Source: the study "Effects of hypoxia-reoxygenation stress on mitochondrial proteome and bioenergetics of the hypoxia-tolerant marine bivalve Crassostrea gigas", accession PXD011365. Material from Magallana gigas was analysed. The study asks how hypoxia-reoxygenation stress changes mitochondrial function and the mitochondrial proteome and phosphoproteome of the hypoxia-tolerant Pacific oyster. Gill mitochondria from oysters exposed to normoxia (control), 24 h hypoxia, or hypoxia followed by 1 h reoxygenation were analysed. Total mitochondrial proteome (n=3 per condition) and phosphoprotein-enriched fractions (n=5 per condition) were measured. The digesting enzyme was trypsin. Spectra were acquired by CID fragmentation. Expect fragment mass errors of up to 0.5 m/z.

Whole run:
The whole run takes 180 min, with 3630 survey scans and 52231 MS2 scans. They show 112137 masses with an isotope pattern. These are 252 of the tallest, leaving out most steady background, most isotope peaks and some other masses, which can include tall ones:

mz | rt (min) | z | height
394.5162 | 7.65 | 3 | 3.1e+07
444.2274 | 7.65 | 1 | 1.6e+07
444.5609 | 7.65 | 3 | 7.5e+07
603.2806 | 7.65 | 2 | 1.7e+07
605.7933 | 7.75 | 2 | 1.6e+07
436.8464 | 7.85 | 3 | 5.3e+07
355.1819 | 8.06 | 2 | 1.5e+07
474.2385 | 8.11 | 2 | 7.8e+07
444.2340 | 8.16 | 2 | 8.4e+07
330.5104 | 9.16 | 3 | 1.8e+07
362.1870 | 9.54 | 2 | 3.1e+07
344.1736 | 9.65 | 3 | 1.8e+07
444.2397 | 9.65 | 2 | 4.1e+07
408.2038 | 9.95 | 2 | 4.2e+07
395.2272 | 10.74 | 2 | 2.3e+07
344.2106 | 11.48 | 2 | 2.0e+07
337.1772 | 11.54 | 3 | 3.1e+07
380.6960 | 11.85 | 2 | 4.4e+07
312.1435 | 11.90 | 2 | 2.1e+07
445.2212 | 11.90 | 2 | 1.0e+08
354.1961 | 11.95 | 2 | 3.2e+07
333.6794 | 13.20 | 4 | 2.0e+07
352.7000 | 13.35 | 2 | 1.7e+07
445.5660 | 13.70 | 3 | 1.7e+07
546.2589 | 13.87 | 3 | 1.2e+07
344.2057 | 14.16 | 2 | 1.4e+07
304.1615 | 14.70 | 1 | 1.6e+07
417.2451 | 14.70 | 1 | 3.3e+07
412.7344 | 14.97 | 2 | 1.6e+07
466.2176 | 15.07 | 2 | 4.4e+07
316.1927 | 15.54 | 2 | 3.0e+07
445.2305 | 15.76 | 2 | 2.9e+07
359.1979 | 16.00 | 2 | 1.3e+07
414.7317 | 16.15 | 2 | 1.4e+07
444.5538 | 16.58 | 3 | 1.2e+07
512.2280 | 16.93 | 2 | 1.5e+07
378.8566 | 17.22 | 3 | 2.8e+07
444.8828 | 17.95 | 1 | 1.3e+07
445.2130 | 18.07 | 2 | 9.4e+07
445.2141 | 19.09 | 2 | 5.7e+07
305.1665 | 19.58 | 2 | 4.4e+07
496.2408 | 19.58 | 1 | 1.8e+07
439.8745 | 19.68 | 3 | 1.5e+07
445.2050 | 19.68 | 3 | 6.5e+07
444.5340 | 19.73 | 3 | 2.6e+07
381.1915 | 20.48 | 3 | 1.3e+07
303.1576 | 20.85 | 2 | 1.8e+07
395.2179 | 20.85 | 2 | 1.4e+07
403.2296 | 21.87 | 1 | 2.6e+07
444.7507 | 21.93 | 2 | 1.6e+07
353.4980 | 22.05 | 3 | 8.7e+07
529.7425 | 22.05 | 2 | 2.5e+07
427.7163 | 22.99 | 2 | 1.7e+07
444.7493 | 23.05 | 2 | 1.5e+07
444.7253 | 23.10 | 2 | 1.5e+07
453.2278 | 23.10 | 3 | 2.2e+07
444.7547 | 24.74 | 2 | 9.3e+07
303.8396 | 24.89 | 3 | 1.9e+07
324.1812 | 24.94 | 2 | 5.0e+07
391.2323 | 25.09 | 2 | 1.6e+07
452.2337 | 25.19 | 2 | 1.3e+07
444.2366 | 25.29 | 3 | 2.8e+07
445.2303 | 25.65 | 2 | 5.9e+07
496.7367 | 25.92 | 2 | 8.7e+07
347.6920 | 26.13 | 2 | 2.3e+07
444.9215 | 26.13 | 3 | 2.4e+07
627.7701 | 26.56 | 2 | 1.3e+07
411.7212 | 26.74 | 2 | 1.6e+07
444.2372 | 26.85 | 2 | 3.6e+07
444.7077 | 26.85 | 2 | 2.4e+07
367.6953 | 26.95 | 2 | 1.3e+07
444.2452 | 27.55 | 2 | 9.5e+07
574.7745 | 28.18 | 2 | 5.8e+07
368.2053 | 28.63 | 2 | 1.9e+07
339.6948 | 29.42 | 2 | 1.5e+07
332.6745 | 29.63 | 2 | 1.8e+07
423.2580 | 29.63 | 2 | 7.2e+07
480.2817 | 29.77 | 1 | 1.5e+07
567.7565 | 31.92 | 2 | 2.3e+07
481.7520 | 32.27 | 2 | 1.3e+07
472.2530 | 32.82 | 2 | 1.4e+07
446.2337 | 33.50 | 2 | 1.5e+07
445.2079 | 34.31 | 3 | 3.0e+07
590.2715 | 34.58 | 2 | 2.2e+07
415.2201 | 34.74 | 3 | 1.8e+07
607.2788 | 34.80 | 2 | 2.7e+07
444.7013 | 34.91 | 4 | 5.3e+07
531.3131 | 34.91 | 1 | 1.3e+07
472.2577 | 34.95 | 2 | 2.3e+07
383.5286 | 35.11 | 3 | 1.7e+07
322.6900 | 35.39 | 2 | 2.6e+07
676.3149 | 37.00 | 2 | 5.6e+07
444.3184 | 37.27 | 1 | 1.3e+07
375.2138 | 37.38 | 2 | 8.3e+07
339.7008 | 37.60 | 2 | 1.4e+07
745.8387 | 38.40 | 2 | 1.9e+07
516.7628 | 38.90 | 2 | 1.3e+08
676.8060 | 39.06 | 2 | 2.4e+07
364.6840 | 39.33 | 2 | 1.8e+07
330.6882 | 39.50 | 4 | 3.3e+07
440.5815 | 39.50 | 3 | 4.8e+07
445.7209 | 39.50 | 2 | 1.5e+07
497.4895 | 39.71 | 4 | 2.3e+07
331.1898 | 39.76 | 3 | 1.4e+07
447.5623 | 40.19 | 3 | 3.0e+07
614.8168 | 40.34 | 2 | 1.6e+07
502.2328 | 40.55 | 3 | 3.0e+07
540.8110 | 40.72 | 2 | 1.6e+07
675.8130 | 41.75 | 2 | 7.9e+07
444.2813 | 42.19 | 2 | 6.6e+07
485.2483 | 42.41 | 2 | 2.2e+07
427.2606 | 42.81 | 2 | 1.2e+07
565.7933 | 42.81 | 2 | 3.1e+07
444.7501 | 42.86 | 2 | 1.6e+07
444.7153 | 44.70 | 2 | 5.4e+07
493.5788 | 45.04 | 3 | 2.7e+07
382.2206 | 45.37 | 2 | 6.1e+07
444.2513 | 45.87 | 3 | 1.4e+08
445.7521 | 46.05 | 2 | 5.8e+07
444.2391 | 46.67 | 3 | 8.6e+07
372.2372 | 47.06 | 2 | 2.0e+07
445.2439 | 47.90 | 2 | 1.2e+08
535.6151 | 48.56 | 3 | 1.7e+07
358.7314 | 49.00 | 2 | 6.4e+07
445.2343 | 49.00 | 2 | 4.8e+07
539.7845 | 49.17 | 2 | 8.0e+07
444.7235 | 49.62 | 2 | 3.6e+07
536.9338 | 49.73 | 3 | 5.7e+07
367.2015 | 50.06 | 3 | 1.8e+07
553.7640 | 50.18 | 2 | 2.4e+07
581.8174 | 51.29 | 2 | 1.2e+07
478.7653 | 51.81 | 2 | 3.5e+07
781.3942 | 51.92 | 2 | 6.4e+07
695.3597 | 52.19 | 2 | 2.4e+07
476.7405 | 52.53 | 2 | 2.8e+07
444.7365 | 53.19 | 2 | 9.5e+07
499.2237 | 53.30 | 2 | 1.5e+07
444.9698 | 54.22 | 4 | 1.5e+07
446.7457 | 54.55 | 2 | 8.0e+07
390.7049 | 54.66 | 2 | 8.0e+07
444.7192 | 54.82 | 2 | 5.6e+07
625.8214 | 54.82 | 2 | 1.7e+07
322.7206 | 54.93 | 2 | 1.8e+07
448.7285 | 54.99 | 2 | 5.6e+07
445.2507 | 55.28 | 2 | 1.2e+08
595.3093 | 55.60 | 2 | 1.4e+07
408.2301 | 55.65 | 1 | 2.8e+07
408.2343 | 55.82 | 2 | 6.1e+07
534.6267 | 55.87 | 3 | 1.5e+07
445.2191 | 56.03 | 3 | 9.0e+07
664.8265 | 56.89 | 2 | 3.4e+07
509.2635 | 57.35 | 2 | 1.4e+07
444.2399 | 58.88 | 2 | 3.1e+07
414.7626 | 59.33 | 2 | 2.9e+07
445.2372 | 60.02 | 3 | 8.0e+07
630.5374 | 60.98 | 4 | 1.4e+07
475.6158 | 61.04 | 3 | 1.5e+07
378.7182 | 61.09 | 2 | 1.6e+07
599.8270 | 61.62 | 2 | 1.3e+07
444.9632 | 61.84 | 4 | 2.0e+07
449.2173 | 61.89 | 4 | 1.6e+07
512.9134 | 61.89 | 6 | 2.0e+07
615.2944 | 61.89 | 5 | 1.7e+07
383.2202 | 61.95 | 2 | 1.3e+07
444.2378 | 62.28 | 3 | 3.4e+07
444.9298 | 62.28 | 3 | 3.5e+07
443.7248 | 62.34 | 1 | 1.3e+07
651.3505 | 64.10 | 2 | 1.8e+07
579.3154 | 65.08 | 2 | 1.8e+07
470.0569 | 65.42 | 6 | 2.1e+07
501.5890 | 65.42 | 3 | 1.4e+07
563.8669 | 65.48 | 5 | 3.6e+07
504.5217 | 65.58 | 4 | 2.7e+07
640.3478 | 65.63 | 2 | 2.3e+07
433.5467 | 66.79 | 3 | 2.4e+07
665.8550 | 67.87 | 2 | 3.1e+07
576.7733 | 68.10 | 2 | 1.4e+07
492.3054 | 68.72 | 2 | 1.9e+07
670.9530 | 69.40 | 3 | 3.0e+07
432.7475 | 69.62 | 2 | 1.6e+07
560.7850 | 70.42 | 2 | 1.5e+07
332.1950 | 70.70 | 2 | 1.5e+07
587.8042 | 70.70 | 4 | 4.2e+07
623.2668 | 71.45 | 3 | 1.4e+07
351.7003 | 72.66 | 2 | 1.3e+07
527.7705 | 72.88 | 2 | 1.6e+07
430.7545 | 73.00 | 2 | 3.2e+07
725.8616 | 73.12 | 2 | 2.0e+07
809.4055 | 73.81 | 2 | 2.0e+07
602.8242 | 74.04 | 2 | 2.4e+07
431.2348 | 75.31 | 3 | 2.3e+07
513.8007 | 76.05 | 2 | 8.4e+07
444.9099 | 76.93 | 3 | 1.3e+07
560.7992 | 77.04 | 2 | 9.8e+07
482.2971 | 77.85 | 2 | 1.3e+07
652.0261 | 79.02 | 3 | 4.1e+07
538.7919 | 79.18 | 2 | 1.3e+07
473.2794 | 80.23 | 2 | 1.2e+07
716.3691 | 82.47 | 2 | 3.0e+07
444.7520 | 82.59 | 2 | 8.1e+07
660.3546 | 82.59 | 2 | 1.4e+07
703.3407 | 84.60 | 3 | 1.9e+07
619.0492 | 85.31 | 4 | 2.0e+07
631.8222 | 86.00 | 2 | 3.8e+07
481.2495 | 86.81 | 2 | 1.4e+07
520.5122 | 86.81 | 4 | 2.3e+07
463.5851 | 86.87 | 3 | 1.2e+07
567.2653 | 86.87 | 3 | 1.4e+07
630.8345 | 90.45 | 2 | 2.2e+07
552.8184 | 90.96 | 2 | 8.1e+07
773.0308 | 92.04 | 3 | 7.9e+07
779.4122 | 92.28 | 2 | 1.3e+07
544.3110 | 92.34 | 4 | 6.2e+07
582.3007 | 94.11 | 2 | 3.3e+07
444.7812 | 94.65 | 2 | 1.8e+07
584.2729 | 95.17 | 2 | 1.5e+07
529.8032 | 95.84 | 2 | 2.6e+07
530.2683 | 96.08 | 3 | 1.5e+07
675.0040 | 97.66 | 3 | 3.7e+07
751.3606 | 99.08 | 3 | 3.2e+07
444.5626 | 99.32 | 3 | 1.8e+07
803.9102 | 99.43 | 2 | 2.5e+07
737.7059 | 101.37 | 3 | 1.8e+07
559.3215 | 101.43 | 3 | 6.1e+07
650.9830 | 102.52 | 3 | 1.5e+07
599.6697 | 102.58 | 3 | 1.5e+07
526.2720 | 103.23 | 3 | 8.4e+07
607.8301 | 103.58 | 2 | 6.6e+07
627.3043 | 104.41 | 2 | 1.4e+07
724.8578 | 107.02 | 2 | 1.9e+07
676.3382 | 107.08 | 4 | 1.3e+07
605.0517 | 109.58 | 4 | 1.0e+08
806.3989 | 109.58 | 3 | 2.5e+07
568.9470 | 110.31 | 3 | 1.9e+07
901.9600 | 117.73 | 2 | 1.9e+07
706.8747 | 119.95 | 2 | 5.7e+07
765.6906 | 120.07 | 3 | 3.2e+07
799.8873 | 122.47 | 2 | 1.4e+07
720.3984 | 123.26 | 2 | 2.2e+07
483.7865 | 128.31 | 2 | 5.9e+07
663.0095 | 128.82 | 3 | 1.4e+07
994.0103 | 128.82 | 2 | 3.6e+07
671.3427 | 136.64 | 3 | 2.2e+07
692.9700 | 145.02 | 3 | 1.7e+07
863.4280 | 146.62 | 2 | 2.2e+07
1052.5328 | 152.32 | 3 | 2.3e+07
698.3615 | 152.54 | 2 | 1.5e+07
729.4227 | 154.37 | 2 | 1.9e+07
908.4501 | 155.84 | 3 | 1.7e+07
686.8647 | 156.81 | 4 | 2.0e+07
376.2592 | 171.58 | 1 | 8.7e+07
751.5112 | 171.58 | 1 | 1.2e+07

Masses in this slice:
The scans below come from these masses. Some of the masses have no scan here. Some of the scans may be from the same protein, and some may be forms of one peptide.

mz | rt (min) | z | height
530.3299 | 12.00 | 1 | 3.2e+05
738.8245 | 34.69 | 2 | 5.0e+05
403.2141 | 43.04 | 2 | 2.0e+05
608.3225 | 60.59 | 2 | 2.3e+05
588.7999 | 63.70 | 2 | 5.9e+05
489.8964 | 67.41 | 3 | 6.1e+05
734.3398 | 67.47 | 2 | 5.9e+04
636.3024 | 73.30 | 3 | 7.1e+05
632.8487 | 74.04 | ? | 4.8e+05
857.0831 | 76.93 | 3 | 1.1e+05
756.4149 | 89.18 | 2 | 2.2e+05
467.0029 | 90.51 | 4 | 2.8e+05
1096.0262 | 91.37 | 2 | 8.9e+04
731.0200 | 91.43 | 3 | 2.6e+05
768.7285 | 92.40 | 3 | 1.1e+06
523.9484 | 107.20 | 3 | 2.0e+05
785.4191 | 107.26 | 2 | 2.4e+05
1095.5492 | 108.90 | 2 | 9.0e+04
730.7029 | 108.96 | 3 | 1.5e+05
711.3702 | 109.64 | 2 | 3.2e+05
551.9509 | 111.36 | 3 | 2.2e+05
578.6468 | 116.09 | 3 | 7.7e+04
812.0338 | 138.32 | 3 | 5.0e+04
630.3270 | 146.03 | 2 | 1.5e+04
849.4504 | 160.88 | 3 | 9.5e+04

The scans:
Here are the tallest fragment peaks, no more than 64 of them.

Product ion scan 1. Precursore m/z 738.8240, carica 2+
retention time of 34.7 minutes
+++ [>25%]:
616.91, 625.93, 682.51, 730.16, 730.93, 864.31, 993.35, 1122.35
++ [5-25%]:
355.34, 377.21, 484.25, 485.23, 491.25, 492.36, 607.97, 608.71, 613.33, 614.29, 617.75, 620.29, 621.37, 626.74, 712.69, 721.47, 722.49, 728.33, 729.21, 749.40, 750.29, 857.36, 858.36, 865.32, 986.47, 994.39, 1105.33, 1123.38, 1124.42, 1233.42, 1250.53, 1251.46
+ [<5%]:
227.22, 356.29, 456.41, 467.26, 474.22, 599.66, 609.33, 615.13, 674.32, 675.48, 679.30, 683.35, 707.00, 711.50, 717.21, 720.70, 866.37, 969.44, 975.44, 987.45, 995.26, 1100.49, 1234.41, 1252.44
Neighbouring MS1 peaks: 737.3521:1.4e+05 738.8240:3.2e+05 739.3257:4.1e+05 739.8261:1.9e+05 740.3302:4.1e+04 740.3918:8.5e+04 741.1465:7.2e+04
Suggested sequence: ILQEEDEENSDR
Reliability: confident, 99%
Assigned peaks: b2 (227.22), b3 (355.34), b3 M+1 (356.29), y3 (377.21), a4 (456.41), b4-17 (467.26), y4-17 (474.22), b4 (484.25), y4 (491.25), y4 M+1 (492.36), b5 (613.33), y10-18(2+) (616.91), y5 (620.29), y5 M+1 (621.37), y10(2+) (625.93), y11(2+) (682.51), b6 (728.33), b6 M+1 (729.21), prec-18(2+) (730.16), y6 (749.40), y6 M+1 (750.29), b7 (857.36), b7 M+1 (858.36), y7 (864.31), y7 M+1 (865.32), b8-17 (969.44), y8-18 (975.44), b8 (986.47), b8 M+1 (987.45), y8 (993.35), y8 M+1 (994.39), b9 (1100.49), y9-17 (1105.33), y9 (1122.35), y9 M+1 (1123.38), y10-17 (1233.42), y10-17 M+1 (1234.41), y10 (1250.53), y10 M+1 (1251.46)

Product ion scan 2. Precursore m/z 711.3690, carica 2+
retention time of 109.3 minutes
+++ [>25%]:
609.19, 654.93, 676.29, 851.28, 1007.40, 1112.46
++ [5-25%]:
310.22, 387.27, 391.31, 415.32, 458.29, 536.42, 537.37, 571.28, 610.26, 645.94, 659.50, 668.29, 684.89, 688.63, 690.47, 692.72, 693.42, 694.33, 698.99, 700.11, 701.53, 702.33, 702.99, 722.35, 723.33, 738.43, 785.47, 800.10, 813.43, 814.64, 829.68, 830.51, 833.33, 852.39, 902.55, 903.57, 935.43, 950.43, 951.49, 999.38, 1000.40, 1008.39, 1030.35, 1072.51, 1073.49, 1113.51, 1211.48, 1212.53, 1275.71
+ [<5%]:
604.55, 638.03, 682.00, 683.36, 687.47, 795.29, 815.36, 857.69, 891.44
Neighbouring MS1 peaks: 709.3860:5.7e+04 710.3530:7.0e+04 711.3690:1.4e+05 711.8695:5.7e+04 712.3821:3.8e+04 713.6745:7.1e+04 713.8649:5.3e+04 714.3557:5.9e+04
Suggested sequence: LPGFGVELPSDYK
Reliability: confident, 99%
Assigned peaks: y2 (310.22), a4 (387.27), b6 (571.28), y5 (609.19), y5 M+1 (610.26), y12(2+) (654.93), prec-18(2+) (702.33), y6 (722.35), y6 M+1 (723.33), b8-18 (795.29), b8 (813.43), y7-18 (833.33), y7 (851.28), y7 M+1 (852.39), y8 (950.43), y8 M+1 (951.49), y9 (1007.40), y9 M+1 (1008.39), b11 (1112.46), b11 M+1 (1113.51), y11 (1211.48), y11 M+1 (1212.53)

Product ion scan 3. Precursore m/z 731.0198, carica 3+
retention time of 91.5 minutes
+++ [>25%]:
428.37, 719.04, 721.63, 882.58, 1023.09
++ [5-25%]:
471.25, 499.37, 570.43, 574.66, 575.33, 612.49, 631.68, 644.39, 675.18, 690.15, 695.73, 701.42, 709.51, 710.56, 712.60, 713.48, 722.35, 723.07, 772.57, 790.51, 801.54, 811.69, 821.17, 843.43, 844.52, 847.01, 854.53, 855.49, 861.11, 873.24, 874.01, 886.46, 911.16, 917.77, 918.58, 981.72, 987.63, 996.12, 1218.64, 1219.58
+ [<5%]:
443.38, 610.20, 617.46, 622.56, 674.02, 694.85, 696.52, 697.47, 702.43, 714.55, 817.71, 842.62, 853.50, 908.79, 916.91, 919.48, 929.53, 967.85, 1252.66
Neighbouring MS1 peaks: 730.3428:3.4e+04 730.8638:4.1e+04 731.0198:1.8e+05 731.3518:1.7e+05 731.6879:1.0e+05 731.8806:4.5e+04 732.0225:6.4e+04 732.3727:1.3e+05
Suggested sequence: DQNIVSNASC[Propionamide]TTNC[Carbamidomethyl]LAPLAK
Reliability: leaning, 70%
Assigned peaks: y4 (428.37), b4 (471.25), y5 (499.37), b5 (570.43), y6 (612.49), b12-18(2+) (644.39), y12(2+) (675.18), y7 (772.57), b14(2+) (790.51), y15(2+) (811.69), b8 (842.62), b15(2+) (847.01), y16(2+) (861.11), b16(2+) (882.58), y8 (886.46), y17(2+) (917.77), b9 (929.53), y9 (987.63), b19(2+) (1023.09)

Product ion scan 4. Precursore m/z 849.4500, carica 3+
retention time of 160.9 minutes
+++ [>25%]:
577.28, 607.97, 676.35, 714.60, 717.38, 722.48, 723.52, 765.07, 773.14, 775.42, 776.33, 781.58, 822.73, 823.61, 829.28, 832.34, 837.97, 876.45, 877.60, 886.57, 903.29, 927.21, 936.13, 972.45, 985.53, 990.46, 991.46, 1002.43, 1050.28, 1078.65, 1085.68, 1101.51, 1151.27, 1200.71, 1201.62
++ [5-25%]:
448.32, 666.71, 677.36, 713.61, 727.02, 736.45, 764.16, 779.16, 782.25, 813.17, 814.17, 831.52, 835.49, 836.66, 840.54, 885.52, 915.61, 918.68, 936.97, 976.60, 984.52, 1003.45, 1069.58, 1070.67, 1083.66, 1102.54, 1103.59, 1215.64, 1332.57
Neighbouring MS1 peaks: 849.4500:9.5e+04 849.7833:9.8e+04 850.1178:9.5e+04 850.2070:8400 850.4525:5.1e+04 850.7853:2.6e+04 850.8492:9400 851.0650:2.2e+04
Suggested sequence: VSFGPQTWVVLNDINTVVEAMVK
Reliability: confident, 99%
Assigned peaks: y4 (448.32), y5 (577.28), b11(2+) (607.97), y12(2+) (666.71), y6 (676.35), y6 M+1 (677.36), b7 (717.38), b13(2+) (722.48), y13(2+) (723.52), y14(2+) (773.14), y7 (775.42), y7 M+1 (776.33), b14(2+) (779.16), y15(2+) (822.73), y8 (876.45), b16-18(2+) (877.60), b16(2+) (886.57), b8 (903.29), y16(2+) (915.61), b17(2+) (936.13), y9-18 (972.45), b18-18(2+) (976.60), b9-18 (984.52), b18(2+) (985.53), y9 (990.46), y9 M+1 (991.46), b9 (1002.43), b9 M+1 (1003.45), b19(2+) (1050.28), y19(2+) (1078.65), b20(2+) (1085.68), b10 (1101.51), b10 M+1 (1102.54), y10 (1103.59), b21(2+) (1151.27), b22(2+) (1200.71), y12 (1332.57)

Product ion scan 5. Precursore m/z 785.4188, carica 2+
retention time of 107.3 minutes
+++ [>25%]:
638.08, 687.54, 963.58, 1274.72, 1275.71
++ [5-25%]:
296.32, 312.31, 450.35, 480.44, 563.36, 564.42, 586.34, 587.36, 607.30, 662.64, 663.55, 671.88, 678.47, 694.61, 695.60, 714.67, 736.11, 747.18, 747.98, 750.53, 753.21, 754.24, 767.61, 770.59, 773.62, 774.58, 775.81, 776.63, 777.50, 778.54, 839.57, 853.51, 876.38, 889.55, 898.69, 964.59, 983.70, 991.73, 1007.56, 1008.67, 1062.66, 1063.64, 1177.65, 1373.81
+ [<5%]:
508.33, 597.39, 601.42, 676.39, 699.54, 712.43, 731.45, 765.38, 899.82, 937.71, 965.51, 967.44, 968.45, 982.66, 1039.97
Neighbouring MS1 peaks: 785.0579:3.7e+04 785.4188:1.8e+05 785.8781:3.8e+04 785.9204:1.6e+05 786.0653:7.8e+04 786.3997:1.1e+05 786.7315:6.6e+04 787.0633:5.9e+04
Suggested sequence: VPVPDVSVVDLTC[Carbamidomethyl]R[Methyl]
Reliability: fairly confident, 85%
Assigned peaks: b3 (296.32), y3 (450.35), a5 (480.44), b5 (508.33), y4 (563.36), y4 M+1 (564.42), b6 (607.30), y11(2+) (638.08), b7-18 (676.39), y5 (678.47), y12(2+) (687.54), y13(2+) (736.11), prec-18(2+) (776.63), y6 (777.50), y6 M+1 (778.54), y7 (876.38), y8 (963.58), y8 M+1 (964.59), b10 (1007.56), b10 M+1 (1008.67), y9 (1062.66), y9 M+1 (1063.64), y10 (1177.65), y11 (1274.72), y11 M+1 (1275.71), y12 (1373.81)

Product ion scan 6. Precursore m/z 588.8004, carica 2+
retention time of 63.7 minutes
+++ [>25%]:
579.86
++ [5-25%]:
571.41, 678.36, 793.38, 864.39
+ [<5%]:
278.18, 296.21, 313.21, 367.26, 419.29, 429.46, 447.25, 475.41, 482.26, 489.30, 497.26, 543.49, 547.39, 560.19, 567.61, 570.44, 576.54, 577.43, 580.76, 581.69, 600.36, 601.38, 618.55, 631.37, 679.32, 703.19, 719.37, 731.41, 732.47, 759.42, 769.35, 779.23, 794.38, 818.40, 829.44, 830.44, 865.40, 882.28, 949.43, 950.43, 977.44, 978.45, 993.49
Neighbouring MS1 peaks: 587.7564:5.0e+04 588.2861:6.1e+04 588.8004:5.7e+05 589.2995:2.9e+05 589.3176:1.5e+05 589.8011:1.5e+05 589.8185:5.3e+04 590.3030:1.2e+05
Suggested sequence: QALADTDAIMK
Reliability: confident, 99%
Assigned peaks: b3-17 (296.21), b4-17 (367.26), y9(2+) (489.30), prec-18(2+) (579.86), b6 (600.36), y6 (678.36), y6 M+1 (679.32), y7 (793.38), y7 M+1 (794.38), y8 (864.39), y8 M+1 (865.40), b9-17 (882.28), y9 (977.44), y9 M+1 (978.45)

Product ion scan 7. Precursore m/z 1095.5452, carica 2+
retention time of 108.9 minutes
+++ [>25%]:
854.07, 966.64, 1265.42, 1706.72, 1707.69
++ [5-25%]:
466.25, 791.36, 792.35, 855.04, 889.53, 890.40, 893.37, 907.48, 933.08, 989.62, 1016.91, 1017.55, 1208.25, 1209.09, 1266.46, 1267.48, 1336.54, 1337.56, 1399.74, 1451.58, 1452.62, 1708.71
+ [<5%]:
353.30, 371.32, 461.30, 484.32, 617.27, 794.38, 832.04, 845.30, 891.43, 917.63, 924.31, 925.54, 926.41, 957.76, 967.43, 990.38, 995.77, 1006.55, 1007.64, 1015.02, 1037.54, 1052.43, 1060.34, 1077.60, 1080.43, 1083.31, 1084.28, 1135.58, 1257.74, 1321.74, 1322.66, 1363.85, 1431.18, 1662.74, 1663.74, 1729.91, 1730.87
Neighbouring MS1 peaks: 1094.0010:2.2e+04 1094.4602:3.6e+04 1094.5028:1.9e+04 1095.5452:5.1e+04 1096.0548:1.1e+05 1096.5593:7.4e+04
Suggested sequence: VIISAPSADAPMFVC[Propionamide]GVNAEK
Reliability: fairly confident, 90%
Assigned peaks: y4 (461.30), b5-18 (466.25), b5 (484.32), y6 (617.27), y7 (791.36), y7 M+1 (792.35), y16(2+) (854.07), y17(2+) (889.53), y8 (890.40), y8 M+1 (891.43), b10-18 (907.48), b10 (925.54), b10 M+1 (926.41), y19(2+) (989.62), y9 (1037.54), b12-18 (1135.58), y11 (1265.42), y11 M+1 (1266.46), y12 (1336.54), b14 (1399.74), y13 (1451.58), y13 M+1 (1452.62), y16 (1706.72), y16 M+1 (1707.69), b17 (1729.91)

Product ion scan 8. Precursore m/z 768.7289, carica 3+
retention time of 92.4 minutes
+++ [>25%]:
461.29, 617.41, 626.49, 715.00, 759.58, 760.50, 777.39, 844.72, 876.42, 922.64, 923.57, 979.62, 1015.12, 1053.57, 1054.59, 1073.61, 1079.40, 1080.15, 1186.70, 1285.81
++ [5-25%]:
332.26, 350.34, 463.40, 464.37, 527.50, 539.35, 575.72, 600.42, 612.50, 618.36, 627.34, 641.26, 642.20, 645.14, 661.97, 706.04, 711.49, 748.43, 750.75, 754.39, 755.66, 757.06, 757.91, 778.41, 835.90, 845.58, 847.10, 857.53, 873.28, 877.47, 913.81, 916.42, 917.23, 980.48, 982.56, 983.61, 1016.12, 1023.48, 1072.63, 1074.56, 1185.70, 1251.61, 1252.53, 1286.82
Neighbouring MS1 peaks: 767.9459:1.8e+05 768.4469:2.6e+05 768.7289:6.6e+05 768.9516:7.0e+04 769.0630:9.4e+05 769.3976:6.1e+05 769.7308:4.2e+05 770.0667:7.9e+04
Suggested sequence: KVIISAPSADAPMFVC[Carbamidomethyl]GVNAEK
Reliability: confident, 99%
Assigned peaks: y4 (461.29), b11(2+) (527.50), b12(2+) (575.72), b6 (612.50), y6 (617.41), y6 M+1 (618.36), y11(2+) (626.49), b13(2+) (641.26), y12(2+) (661.97), b14-18(2+) (706.04), b14(2+) (715.00), y7 (777.39), y7 M+1 (778.41), b16(2+) (844.72), y16(2+) (847.10), b17(2+) or y17-18(2+) (873.28), y8 (876.42), y8 M+1 (877.47), b18(2+) (922.64), b19(2+) (979.62), b10 or y19(2+) (982.56), b20(2+) (1015.12), y9 (1023.48), b11 (1053.57), b11 M+1 (1054.59), b21(2+) (1079.40), y11 (1251.61), y11 M+1 (1252.53)

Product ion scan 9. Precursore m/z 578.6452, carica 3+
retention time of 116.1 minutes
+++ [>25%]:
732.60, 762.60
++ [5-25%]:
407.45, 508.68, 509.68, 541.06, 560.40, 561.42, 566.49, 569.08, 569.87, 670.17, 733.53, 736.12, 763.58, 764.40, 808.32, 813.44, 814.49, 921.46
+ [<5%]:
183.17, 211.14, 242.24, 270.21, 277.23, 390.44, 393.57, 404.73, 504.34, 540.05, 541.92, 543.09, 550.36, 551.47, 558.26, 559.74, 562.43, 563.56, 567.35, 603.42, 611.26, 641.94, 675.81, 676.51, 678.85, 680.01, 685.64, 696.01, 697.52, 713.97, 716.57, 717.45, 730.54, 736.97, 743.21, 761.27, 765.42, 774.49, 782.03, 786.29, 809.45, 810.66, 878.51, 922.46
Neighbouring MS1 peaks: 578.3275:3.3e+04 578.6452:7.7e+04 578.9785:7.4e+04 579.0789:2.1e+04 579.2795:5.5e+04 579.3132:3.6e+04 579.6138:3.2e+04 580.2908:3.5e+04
Suggested sequence: LPPGPWC[Carbamidomethyl]IPLVGHYK
Reliability: confident, 99%
Assigned peaks: b2 (211.14), y7(2+) (407.45), y4 (504.34), y14(3+) (541.06), b10(2+) (566.49), y5 (603.42), y12(2+) (713.97), y13(2+) (762.60), b7 (808.32), b7 M+1 (809.45), y7 (813.44), y7 M+1 (814.49), b8 (921.46), b8 M+1 (922.46)

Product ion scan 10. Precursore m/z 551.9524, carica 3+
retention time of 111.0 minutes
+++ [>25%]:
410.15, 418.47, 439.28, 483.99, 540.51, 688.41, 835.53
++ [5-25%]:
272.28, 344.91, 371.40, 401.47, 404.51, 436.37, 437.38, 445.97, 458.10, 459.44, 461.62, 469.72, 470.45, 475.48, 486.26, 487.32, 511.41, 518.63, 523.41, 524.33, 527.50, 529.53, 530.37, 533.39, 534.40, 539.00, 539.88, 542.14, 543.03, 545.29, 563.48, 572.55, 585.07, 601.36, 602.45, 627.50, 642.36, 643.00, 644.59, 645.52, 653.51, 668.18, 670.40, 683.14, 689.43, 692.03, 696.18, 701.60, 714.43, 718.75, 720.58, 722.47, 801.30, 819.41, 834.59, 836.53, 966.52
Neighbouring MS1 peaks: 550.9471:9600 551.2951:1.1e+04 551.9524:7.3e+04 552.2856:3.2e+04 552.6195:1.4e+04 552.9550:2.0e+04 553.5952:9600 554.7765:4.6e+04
Suggested sequence: FLHIPNLMSDDVPR
Reliability: confident, 99%
Assigned peaks: y2 (272.28), y6(2+) (344.91), y3 (371.40), y7(2+) (410.15), b7(2+) (418.47), b8(2+) (483.99), y4 (486.26), b4 (511.41), b9(2+) (527.50), y10(2+) (572.55), b10(2+) (585.07), y5 (601.36), y5 M+1 (602.45), b11(2+) (642.36), y6-18 (670.40), y6 (688.41), y6 M+1 (689.43), b12(2+) (692.03), b6 (722.47), y7 (819.41), b7 (835.53), b7 M+1 (836.53), b8 (966.52)

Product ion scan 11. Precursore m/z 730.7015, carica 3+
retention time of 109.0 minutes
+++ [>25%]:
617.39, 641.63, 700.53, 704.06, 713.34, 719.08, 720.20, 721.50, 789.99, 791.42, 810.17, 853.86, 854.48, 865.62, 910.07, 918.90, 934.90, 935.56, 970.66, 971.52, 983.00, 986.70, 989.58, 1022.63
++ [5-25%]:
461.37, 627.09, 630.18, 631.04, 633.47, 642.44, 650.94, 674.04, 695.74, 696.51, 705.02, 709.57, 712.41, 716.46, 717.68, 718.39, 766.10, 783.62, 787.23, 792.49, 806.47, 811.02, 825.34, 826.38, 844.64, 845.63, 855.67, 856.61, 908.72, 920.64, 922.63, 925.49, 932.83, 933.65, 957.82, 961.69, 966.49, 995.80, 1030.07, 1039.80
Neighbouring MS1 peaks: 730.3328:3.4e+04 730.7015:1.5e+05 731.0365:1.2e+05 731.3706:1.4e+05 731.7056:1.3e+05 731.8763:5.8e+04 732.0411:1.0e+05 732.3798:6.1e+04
Suggested sequence: VIISAPSADAPMFVC[Propionamide]GVNAEK
Reliability: tentative, 40%
Assigned peaks: y4 (461.37), y6 (617.39), y11(2+) (633.47), b13(2+) (650.94), b14(2+) (700.53), b8-18 (721.50), y7 (791.42), y7 M+1 (792.49), y16(2+) (853.86), b17(2+) (865.62), b18(2+) (922.63), b10 (925.49), y19(2+) (989.58), b11 or b20(2+) (1022.63)

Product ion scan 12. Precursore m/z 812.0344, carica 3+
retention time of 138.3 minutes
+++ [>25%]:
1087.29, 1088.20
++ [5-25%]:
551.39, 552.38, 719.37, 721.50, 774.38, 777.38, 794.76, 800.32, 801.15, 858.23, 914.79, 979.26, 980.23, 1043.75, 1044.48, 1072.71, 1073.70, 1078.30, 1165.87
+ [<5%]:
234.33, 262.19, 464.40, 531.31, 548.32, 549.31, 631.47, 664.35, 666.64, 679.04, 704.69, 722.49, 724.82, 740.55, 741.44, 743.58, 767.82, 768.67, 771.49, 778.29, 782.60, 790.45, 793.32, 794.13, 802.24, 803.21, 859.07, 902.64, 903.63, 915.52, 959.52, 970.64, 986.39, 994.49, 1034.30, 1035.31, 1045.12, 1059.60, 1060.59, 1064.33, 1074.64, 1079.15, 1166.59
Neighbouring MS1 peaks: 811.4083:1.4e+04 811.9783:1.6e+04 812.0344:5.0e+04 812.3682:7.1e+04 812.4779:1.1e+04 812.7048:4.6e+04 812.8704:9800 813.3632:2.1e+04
Suggested sequence: NFSEEINDETLRDMFEPYGK
Reliability: confident, 99%
Assigned peaks: b2 (262.19), y4 (464.40), y11(2+) (679.04), b12(2+) (724.82), y6 (740.55), y12(2+) (743.58), y13(2+) (801.15), y14(2+) (858.23), y15(2+) (914.79), y16(2+) (979.26), y8 (986.39), y17(2+) (1043.75), y18(2+) (1087.29)

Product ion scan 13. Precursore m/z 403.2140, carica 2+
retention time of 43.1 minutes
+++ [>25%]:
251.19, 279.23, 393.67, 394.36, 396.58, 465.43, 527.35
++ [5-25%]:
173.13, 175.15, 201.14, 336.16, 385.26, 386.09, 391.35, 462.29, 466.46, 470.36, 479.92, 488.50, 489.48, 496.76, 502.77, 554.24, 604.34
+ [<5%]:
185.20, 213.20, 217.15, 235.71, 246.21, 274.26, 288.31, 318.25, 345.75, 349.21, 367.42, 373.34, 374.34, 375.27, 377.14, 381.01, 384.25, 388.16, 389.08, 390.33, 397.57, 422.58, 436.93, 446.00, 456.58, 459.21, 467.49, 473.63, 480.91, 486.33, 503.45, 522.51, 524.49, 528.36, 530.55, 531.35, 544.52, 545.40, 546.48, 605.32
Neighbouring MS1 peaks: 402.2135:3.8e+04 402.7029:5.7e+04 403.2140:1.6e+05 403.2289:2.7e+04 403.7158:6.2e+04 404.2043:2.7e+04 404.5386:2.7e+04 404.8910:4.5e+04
Suggested sequence: DYGPVVR
Reliability: confident, 98%
Assigned peaks: y1 (175.15), a2 (251.19), y2 (274.26), b2 (279.23), b3-18 (318.25), b3 (336.16), y3 (373.34), prec-18(2+) (394.36), y4 (470.36), y5 (527.35), y5 M+1 (528.36)

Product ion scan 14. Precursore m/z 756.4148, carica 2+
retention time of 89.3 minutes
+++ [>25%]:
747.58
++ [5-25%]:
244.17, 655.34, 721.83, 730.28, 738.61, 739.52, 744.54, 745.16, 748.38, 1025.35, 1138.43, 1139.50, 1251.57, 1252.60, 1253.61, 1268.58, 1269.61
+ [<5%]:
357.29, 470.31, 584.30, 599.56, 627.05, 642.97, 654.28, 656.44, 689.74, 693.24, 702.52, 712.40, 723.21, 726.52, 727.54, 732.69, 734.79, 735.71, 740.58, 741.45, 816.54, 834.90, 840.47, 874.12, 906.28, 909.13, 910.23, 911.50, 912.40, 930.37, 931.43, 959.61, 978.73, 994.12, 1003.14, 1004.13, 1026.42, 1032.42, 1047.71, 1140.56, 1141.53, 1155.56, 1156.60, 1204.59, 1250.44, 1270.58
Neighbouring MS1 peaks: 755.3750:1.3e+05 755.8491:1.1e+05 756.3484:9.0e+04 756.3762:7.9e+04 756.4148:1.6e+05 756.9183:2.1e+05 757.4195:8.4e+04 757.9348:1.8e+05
Suggested sequence: QMINNAQEILIPK
Reliability: confident, 99%
Assigned peaks: y2 (244.17), y3 (357.29), b6-18 (654.28), b6-17 (655.34), b6-17 M+1 (656.44), y6 (712.40), prec-18(2+) (747.58), y7 (840.47), b10-17 (1138.43), y10 (1139.50), y10 M+1 (1140.56), b10 (1155.56), b10 M+1 (1156.60), b11-18 (1250.44), b11-17 (1251.57), b11 (1268.58), b11 M+1 (1269.61)

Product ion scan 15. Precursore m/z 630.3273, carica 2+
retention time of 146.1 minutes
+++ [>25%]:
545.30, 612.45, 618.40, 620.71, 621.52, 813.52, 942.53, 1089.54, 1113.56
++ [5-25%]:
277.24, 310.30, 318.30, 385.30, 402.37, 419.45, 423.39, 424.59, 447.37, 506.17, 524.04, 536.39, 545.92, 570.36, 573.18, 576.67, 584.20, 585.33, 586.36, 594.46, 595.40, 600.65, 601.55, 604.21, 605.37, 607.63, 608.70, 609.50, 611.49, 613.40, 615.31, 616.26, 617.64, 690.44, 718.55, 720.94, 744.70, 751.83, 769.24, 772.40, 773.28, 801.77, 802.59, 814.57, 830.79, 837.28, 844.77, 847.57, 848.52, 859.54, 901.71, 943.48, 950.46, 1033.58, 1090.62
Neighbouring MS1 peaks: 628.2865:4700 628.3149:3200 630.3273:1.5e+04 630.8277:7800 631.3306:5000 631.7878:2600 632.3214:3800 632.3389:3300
Suggested sequence: GIFEWGFLYK
Reliability: confident, 99%
Assigned peaks: y2 (310.30), b3 (318.30), a4 (419.45), y3 (423.39), b4 (447.37), y8(2+) (545.30), y4 (570.36), b5-18 (615.31), prec-18(2+) (621.52), b6 (690.44), y6 (813.52), y6 M+1 (814.57), b7 (837.28), y7 (942.53), y7 M+1 (943.48), b8 (950.46), y8 (1089.54), y8 M+1 (1090.62), b9 (1113.56)

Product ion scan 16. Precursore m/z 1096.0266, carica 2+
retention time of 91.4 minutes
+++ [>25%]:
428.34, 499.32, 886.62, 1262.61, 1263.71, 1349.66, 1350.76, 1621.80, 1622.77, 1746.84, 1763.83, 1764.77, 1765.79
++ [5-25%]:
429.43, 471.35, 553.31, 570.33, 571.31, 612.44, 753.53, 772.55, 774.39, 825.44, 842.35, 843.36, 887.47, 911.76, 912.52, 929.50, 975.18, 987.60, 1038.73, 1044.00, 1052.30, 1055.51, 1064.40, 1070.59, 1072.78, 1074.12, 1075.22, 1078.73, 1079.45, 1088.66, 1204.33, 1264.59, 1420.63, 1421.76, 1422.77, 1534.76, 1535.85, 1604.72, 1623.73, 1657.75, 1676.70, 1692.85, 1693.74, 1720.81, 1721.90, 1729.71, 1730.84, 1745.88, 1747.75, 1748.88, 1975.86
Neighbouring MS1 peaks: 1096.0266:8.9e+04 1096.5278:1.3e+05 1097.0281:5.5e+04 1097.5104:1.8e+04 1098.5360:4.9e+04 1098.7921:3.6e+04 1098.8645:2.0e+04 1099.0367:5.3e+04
Suggested sequence: DQNIVSNASC[Propionamide]TTNC[Carbamidomethyl]LAPLAK
Reliability: fairly confident, 90%
Assigned peaks: y4 (428.34), y4 M+1 (429.43), b4 (471.35), y5 (499.32), b5-17 (553.31), b5 (570.33), y6 (612.44), b7-18 (753.53), y7 (772.55), b8-17 (825.44), b8 (842.35), b8 M+1 (843.36), y8 (886.62), y8 M+1 (887.47), b9-17 (912.52), b9 (929.50), y9 (987.60), y19(2+) (1038.73), y10-18 (1070.59), y10 (1088.66), y11 (1262.61), y11 M+1 (1263.71), y12 (1349.66), y12 M+1 (1350.76), y13 (1420.63), y14 (1534.76), y14 M+1 (1535.85), y15-17 (1604.72), y15 (1621.80), y15 M+1 (1622.77), b15 (1692.85), b15 M+1 (1693.74), y16 (1720.81), y16 M+1 (1721.90), b16-18 (1745.88), b16-17 (1746.84), b16-17 M+1 (1747.75), b16 (1763.83), b16 M+1 (1764.77)

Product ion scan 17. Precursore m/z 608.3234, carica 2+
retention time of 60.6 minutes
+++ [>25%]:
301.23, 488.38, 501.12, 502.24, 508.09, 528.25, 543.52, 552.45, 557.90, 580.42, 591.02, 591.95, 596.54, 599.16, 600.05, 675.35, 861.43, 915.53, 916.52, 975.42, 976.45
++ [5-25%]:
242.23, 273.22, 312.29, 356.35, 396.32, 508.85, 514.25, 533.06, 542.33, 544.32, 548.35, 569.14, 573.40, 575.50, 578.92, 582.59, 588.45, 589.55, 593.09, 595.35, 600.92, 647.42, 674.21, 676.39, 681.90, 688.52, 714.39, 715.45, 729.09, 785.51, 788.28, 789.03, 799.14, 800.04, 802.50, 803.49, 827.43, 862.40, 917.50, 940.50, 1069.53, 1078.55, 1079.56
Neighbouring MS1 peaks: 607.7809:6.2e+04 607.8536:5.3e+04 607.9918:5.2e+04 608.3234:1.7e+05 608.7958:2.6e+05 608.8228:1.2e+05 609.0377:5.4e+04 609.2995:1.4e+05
Suggested sequence: HYLQGDLLEK
Reliability: confident, 99%
Assigned peaks: a2 (273.22), b2 (301.23), b3-18 (396.32), y4 (502.24), a4 (514.25), b4 (542.33), y6 (674.21), b6 (714.39), b6 M+1 (715.45), y7 (802.50), b7 (827.43), y8 (915.53), y8 M+1 (916.52), b8 (940.50), b9 (1069.53), y9 (1078.55), y9 M+1 (1079.56)

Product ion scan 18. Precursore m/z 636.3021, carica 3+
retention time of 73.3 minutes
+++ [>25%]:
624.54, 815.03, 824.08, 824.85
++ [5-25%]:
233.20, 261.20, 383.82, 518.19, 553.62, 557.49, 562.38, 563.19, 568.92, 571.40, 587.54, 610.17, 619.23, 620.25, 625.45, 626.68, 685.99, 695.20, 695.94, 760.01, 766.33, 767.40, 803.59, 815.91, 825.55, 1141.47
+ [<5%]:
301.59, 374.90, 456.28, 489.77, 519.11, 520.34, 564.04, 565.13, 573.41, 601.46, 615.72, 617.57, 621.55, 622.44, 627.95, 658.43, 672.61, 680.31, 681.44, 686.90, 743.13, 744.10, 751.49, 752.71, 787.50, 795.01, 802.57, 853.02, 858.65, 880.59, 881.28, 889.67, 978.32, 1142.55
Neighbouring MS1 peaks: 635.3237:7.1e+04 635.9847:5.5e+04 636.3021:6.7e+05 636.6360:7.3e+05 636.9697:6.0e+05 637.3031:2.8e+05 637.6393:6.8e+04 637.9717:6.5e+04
Suggested sequence: FLGSDNKDTYFTNTQR
Reliability: confident, 99%
Assigned peaks: a2 (233.20), b2 (261.20), y6(2+) (383.82), b9(2+) (489.77), y4 (518.19), y4 M+1 (519.11), b10-18(2+) (562.38), b10(2+) (571.40), y9(2+) (573.41), y5 (619.23), y5 M+1 (620.25), y6 (766.33), y6 M+1 (767.40), y14-18(2+) (815.03), y14(2+) (824.08), b9 (978.32), b10 (1141.47), b10 M+1 (1142.55)

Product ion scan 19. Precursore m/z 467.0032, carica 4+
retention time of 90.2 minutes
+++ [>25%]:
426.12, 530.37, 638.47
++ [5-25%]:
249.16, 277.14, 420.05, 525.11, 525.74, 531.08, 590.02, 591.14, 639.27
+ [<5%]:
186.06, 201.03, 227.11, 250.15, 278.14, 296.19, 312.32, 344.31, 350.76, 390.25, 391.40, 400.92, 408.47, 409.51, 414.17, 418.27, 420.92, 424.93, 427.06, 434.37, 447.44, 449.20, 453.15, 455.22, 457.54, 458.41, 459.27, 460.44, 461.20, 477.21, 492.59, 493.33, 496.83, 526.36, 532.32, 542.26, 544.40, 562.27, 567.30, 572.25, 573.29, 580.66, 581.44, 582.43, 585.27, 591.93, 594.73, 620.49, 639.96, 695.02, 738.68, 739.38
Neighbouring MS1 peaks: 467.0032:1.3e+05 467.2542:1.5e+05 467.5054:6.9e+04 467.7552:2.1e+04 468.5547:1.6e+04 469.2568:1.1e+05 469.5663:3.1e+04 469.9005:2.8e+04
Suggested sequence: FEISLPEGVKPNLEHR
Reliability: confident, 99%
Assigned peaks: a2 (249.16), b2 (277.14), b3 (390.25), y11-18(3+) (420.05), y11(3+) (426.12), y9(2+) (525.74), y14(3+) (530.37), y10(2+) (590.02), y11(2+) (638.47), y12(2+) (695.02), y13(2+) (738.68)

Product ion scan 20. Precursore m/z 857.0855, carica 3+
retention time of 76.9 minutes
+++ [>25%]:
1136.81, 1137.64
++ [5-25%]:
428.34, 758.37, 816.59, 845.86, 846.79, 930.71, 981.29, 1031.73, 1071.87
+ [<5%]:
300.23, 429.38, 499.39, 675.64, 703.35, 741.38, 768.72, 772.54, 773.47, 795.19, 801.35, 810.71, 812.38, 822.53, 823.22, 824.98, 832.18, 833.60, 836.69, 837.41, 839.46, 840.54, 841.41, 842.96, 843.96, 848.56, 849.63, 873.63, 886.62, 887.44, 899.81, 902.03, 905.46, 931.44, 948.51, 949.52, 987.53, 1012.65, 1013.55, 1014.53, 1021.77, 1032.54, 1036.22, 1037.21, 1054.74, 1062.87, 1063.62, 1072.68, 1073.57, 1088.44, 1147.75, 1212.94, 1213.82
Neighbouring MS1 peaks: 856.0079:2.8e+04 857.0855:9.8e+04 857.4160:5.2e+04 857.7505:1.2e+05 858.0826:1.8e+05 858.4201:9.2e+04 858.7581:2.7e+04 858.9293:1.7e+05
Suggested sequence: YSKDQNIVSNASC[Propionamide]TTNC[Carbamidomethyl]LAPLAK
Reliability: doubtful, 35%
Assigned peaks: y4 (428.34), y5 (499.39), y7 (772.54), b7 (849.63), b8-18 (930.71), b8 (948.51), y9 (987.53), b18(2+) (1036.22)

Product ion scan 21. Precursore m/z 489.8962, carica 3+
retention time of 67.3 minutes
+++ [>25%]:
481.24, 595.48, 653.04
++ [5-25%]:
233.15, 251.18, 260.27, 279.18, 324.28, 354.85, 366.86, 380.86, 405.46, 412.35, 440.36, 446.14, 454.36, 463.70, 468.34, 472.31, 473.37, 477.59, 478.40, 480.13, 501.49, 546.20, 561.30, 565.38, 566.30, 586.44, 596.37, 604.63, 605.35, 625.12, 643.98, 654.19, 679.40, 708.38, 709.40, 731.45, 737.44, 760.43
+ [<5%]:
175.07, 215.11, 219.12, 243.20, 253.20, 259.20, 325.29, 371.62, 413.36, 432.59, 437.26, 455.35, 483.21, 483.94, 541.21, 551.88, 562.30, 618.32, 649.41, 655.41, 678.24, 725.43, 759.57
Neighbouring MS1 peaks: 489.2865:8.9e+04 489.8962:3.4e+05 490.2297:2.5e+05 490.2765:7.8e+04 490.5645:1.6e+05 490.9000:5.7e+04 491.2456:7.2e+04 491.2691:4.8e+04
Suggested sequence: YDSTHGVFN[Deamidated]GEIK
Reliability: confident, 99%
Assigned peaks: a2 (251.18), y2 (260.27), b2 (279.18), y6(2+) (354.85), b7(2+) (380.86), y4 (446.14), b8(2+) (454.36), y10(2+) (551.88), y5 (561.30), y5 M+1 (562.30), y11(2+) (595.48), y12-18(2+) (643.98), y12(2+) (653.04), y6 (708.38), y6 M+1 (709.40), b7 (760.43)

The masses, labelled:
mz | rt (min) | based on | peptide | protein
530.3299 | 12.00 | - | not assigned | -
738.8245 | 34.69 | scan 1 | ILQEEDEENSDR | Anoctamin (A0A8W8KB61)
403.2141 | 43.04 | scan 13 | DYGPVVR | CYP356A1
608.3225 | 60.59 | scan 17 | HYLQGDLLEK | a variant or close relative of CYP356A1
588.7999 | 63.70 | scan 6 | QALADTDAIMK | Anoctamin (A0A8W8KB61)
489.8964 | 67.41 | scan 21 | YDSTHGVFN[Deamidated]GEIK | Glyceraldehyde-3-phosphate dehydrogenase (K1Q350)
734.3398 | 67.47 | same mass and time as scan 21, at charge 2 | YDSTHGVFN[Deamidated]GEIK | Glyceraldehyde-3-phosphate dehydrogenase (K1Q350)
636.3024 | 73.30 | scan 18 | FLGSDNKDTYFTNTQR | Anoctamin (A0A8W8KB61)
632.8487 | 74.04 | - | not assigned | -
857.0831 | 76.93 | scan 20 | YSKDQNIVSNASC[Propionamide]TTNC[Carbamidomethyl]LAPLAK (only a guess) | Glyceraldehyde-3-phosphate dehydrogenase (K1Q350), if the peptide is right
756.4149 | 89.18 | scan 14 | QMINNAQEILIPK | Anoctamin (A0A8W8KB61)
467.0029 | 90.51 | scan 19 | FEISLPEGVKPNLEHR | CYP356A1
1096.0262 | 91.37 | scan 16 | DQNIVSNASC[Propionamide]TTNC[Carbamidomethyl]LAPLAK | Glyceraldehyde-3-phosphate dehydrogenase (K1Q350)
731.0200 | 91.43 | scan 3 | DQNIVSNASC[Propionamide]TTNC[Carbamidomethyl]LAPLAK (uncertain) | Glyceraldehyde-3-phosphate dehydrogenase (K1Q350), if the peptide is right
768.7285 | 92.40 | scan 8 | KVIISAPSADAPMFVC[Carbamidomethyl]GVNAEK | Glyceraldehyde-3-phosphate dehydrogenase (K1Q350)
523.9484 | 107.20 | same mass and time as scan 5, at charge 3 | VPVPDVSVVDLTC[Carbamidomethyl]R[Methyl] | Glyceraldehyde-3-phosphate dehydrogenase (K1Q350)
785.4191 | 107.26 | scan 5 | VPVPDVSVVDLTC[Carbamidomethyl]R[Methyl] | Glyceraldehyde-3-phosphate dehydrogenase (K1Q350)
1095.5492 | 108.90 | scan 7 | VIISAPSADAPMFVC[Propionamide]GVNAEK | Glyceraldehyde-3-phosphate dehydrogenase (K1Q350)
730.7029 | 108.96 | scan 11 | VIISAPSADAPMFVC[Propionamide]GVNAEK (only a guess) | Glyceraldehyde-3-phosphate dehydrogenase (K1Q350), if the peptide is right
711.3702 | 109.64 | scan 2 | LPGFGVELPSDYK | CYP356A1
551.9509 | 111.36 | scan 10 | FLHIPNLMSDDVPR | Anoctamin (A0A8W8KB61)
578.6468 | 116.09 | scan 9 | LPPGPWC[Carbamidomethyl]IPLVGHYK | CYP356A1
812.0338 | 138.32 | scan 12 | NFSEEINDETLRDMFEPYGK | Polyadenylate-binding protein (K1RJH5)
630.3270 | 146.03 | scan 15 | GIFEWGFLYK | Polypeptide N-acetylgalactosaminyltransferase (A0A8W8I8K5)
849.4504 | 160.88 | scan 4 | VSFGPQTWVVLNDINTVVEAMVK | a variant or close relative of CYP356A1

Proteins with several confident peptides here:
- Scans 1, 6, 10, 14 and 18: 5 peptides of Anoctamin (A0A8W8KB61, Magallana gigas). These scans cover residues 30-41, 165-178, 196-211, 609-621 and 839-849 of its 890 residues.
- Scans 2, 4, 9, 13, 17 and 19: 6 peptides of Steroid 21-hydroxylase (CYP356A1, A6YRK7, Magallana gigas) or of its close relatives.
- Scans 5, 7, 8, 16 and 21: 5 peptides of Glyceraldehyde-3-phosphate dehydrogenase (CGI_10010974, K1Q350, Magallana gigas). These scans cover residues 47-59, 116-137, 141-160 and 233-246 of its 335 residues. Scans 3, 11 and 20 may belong here too.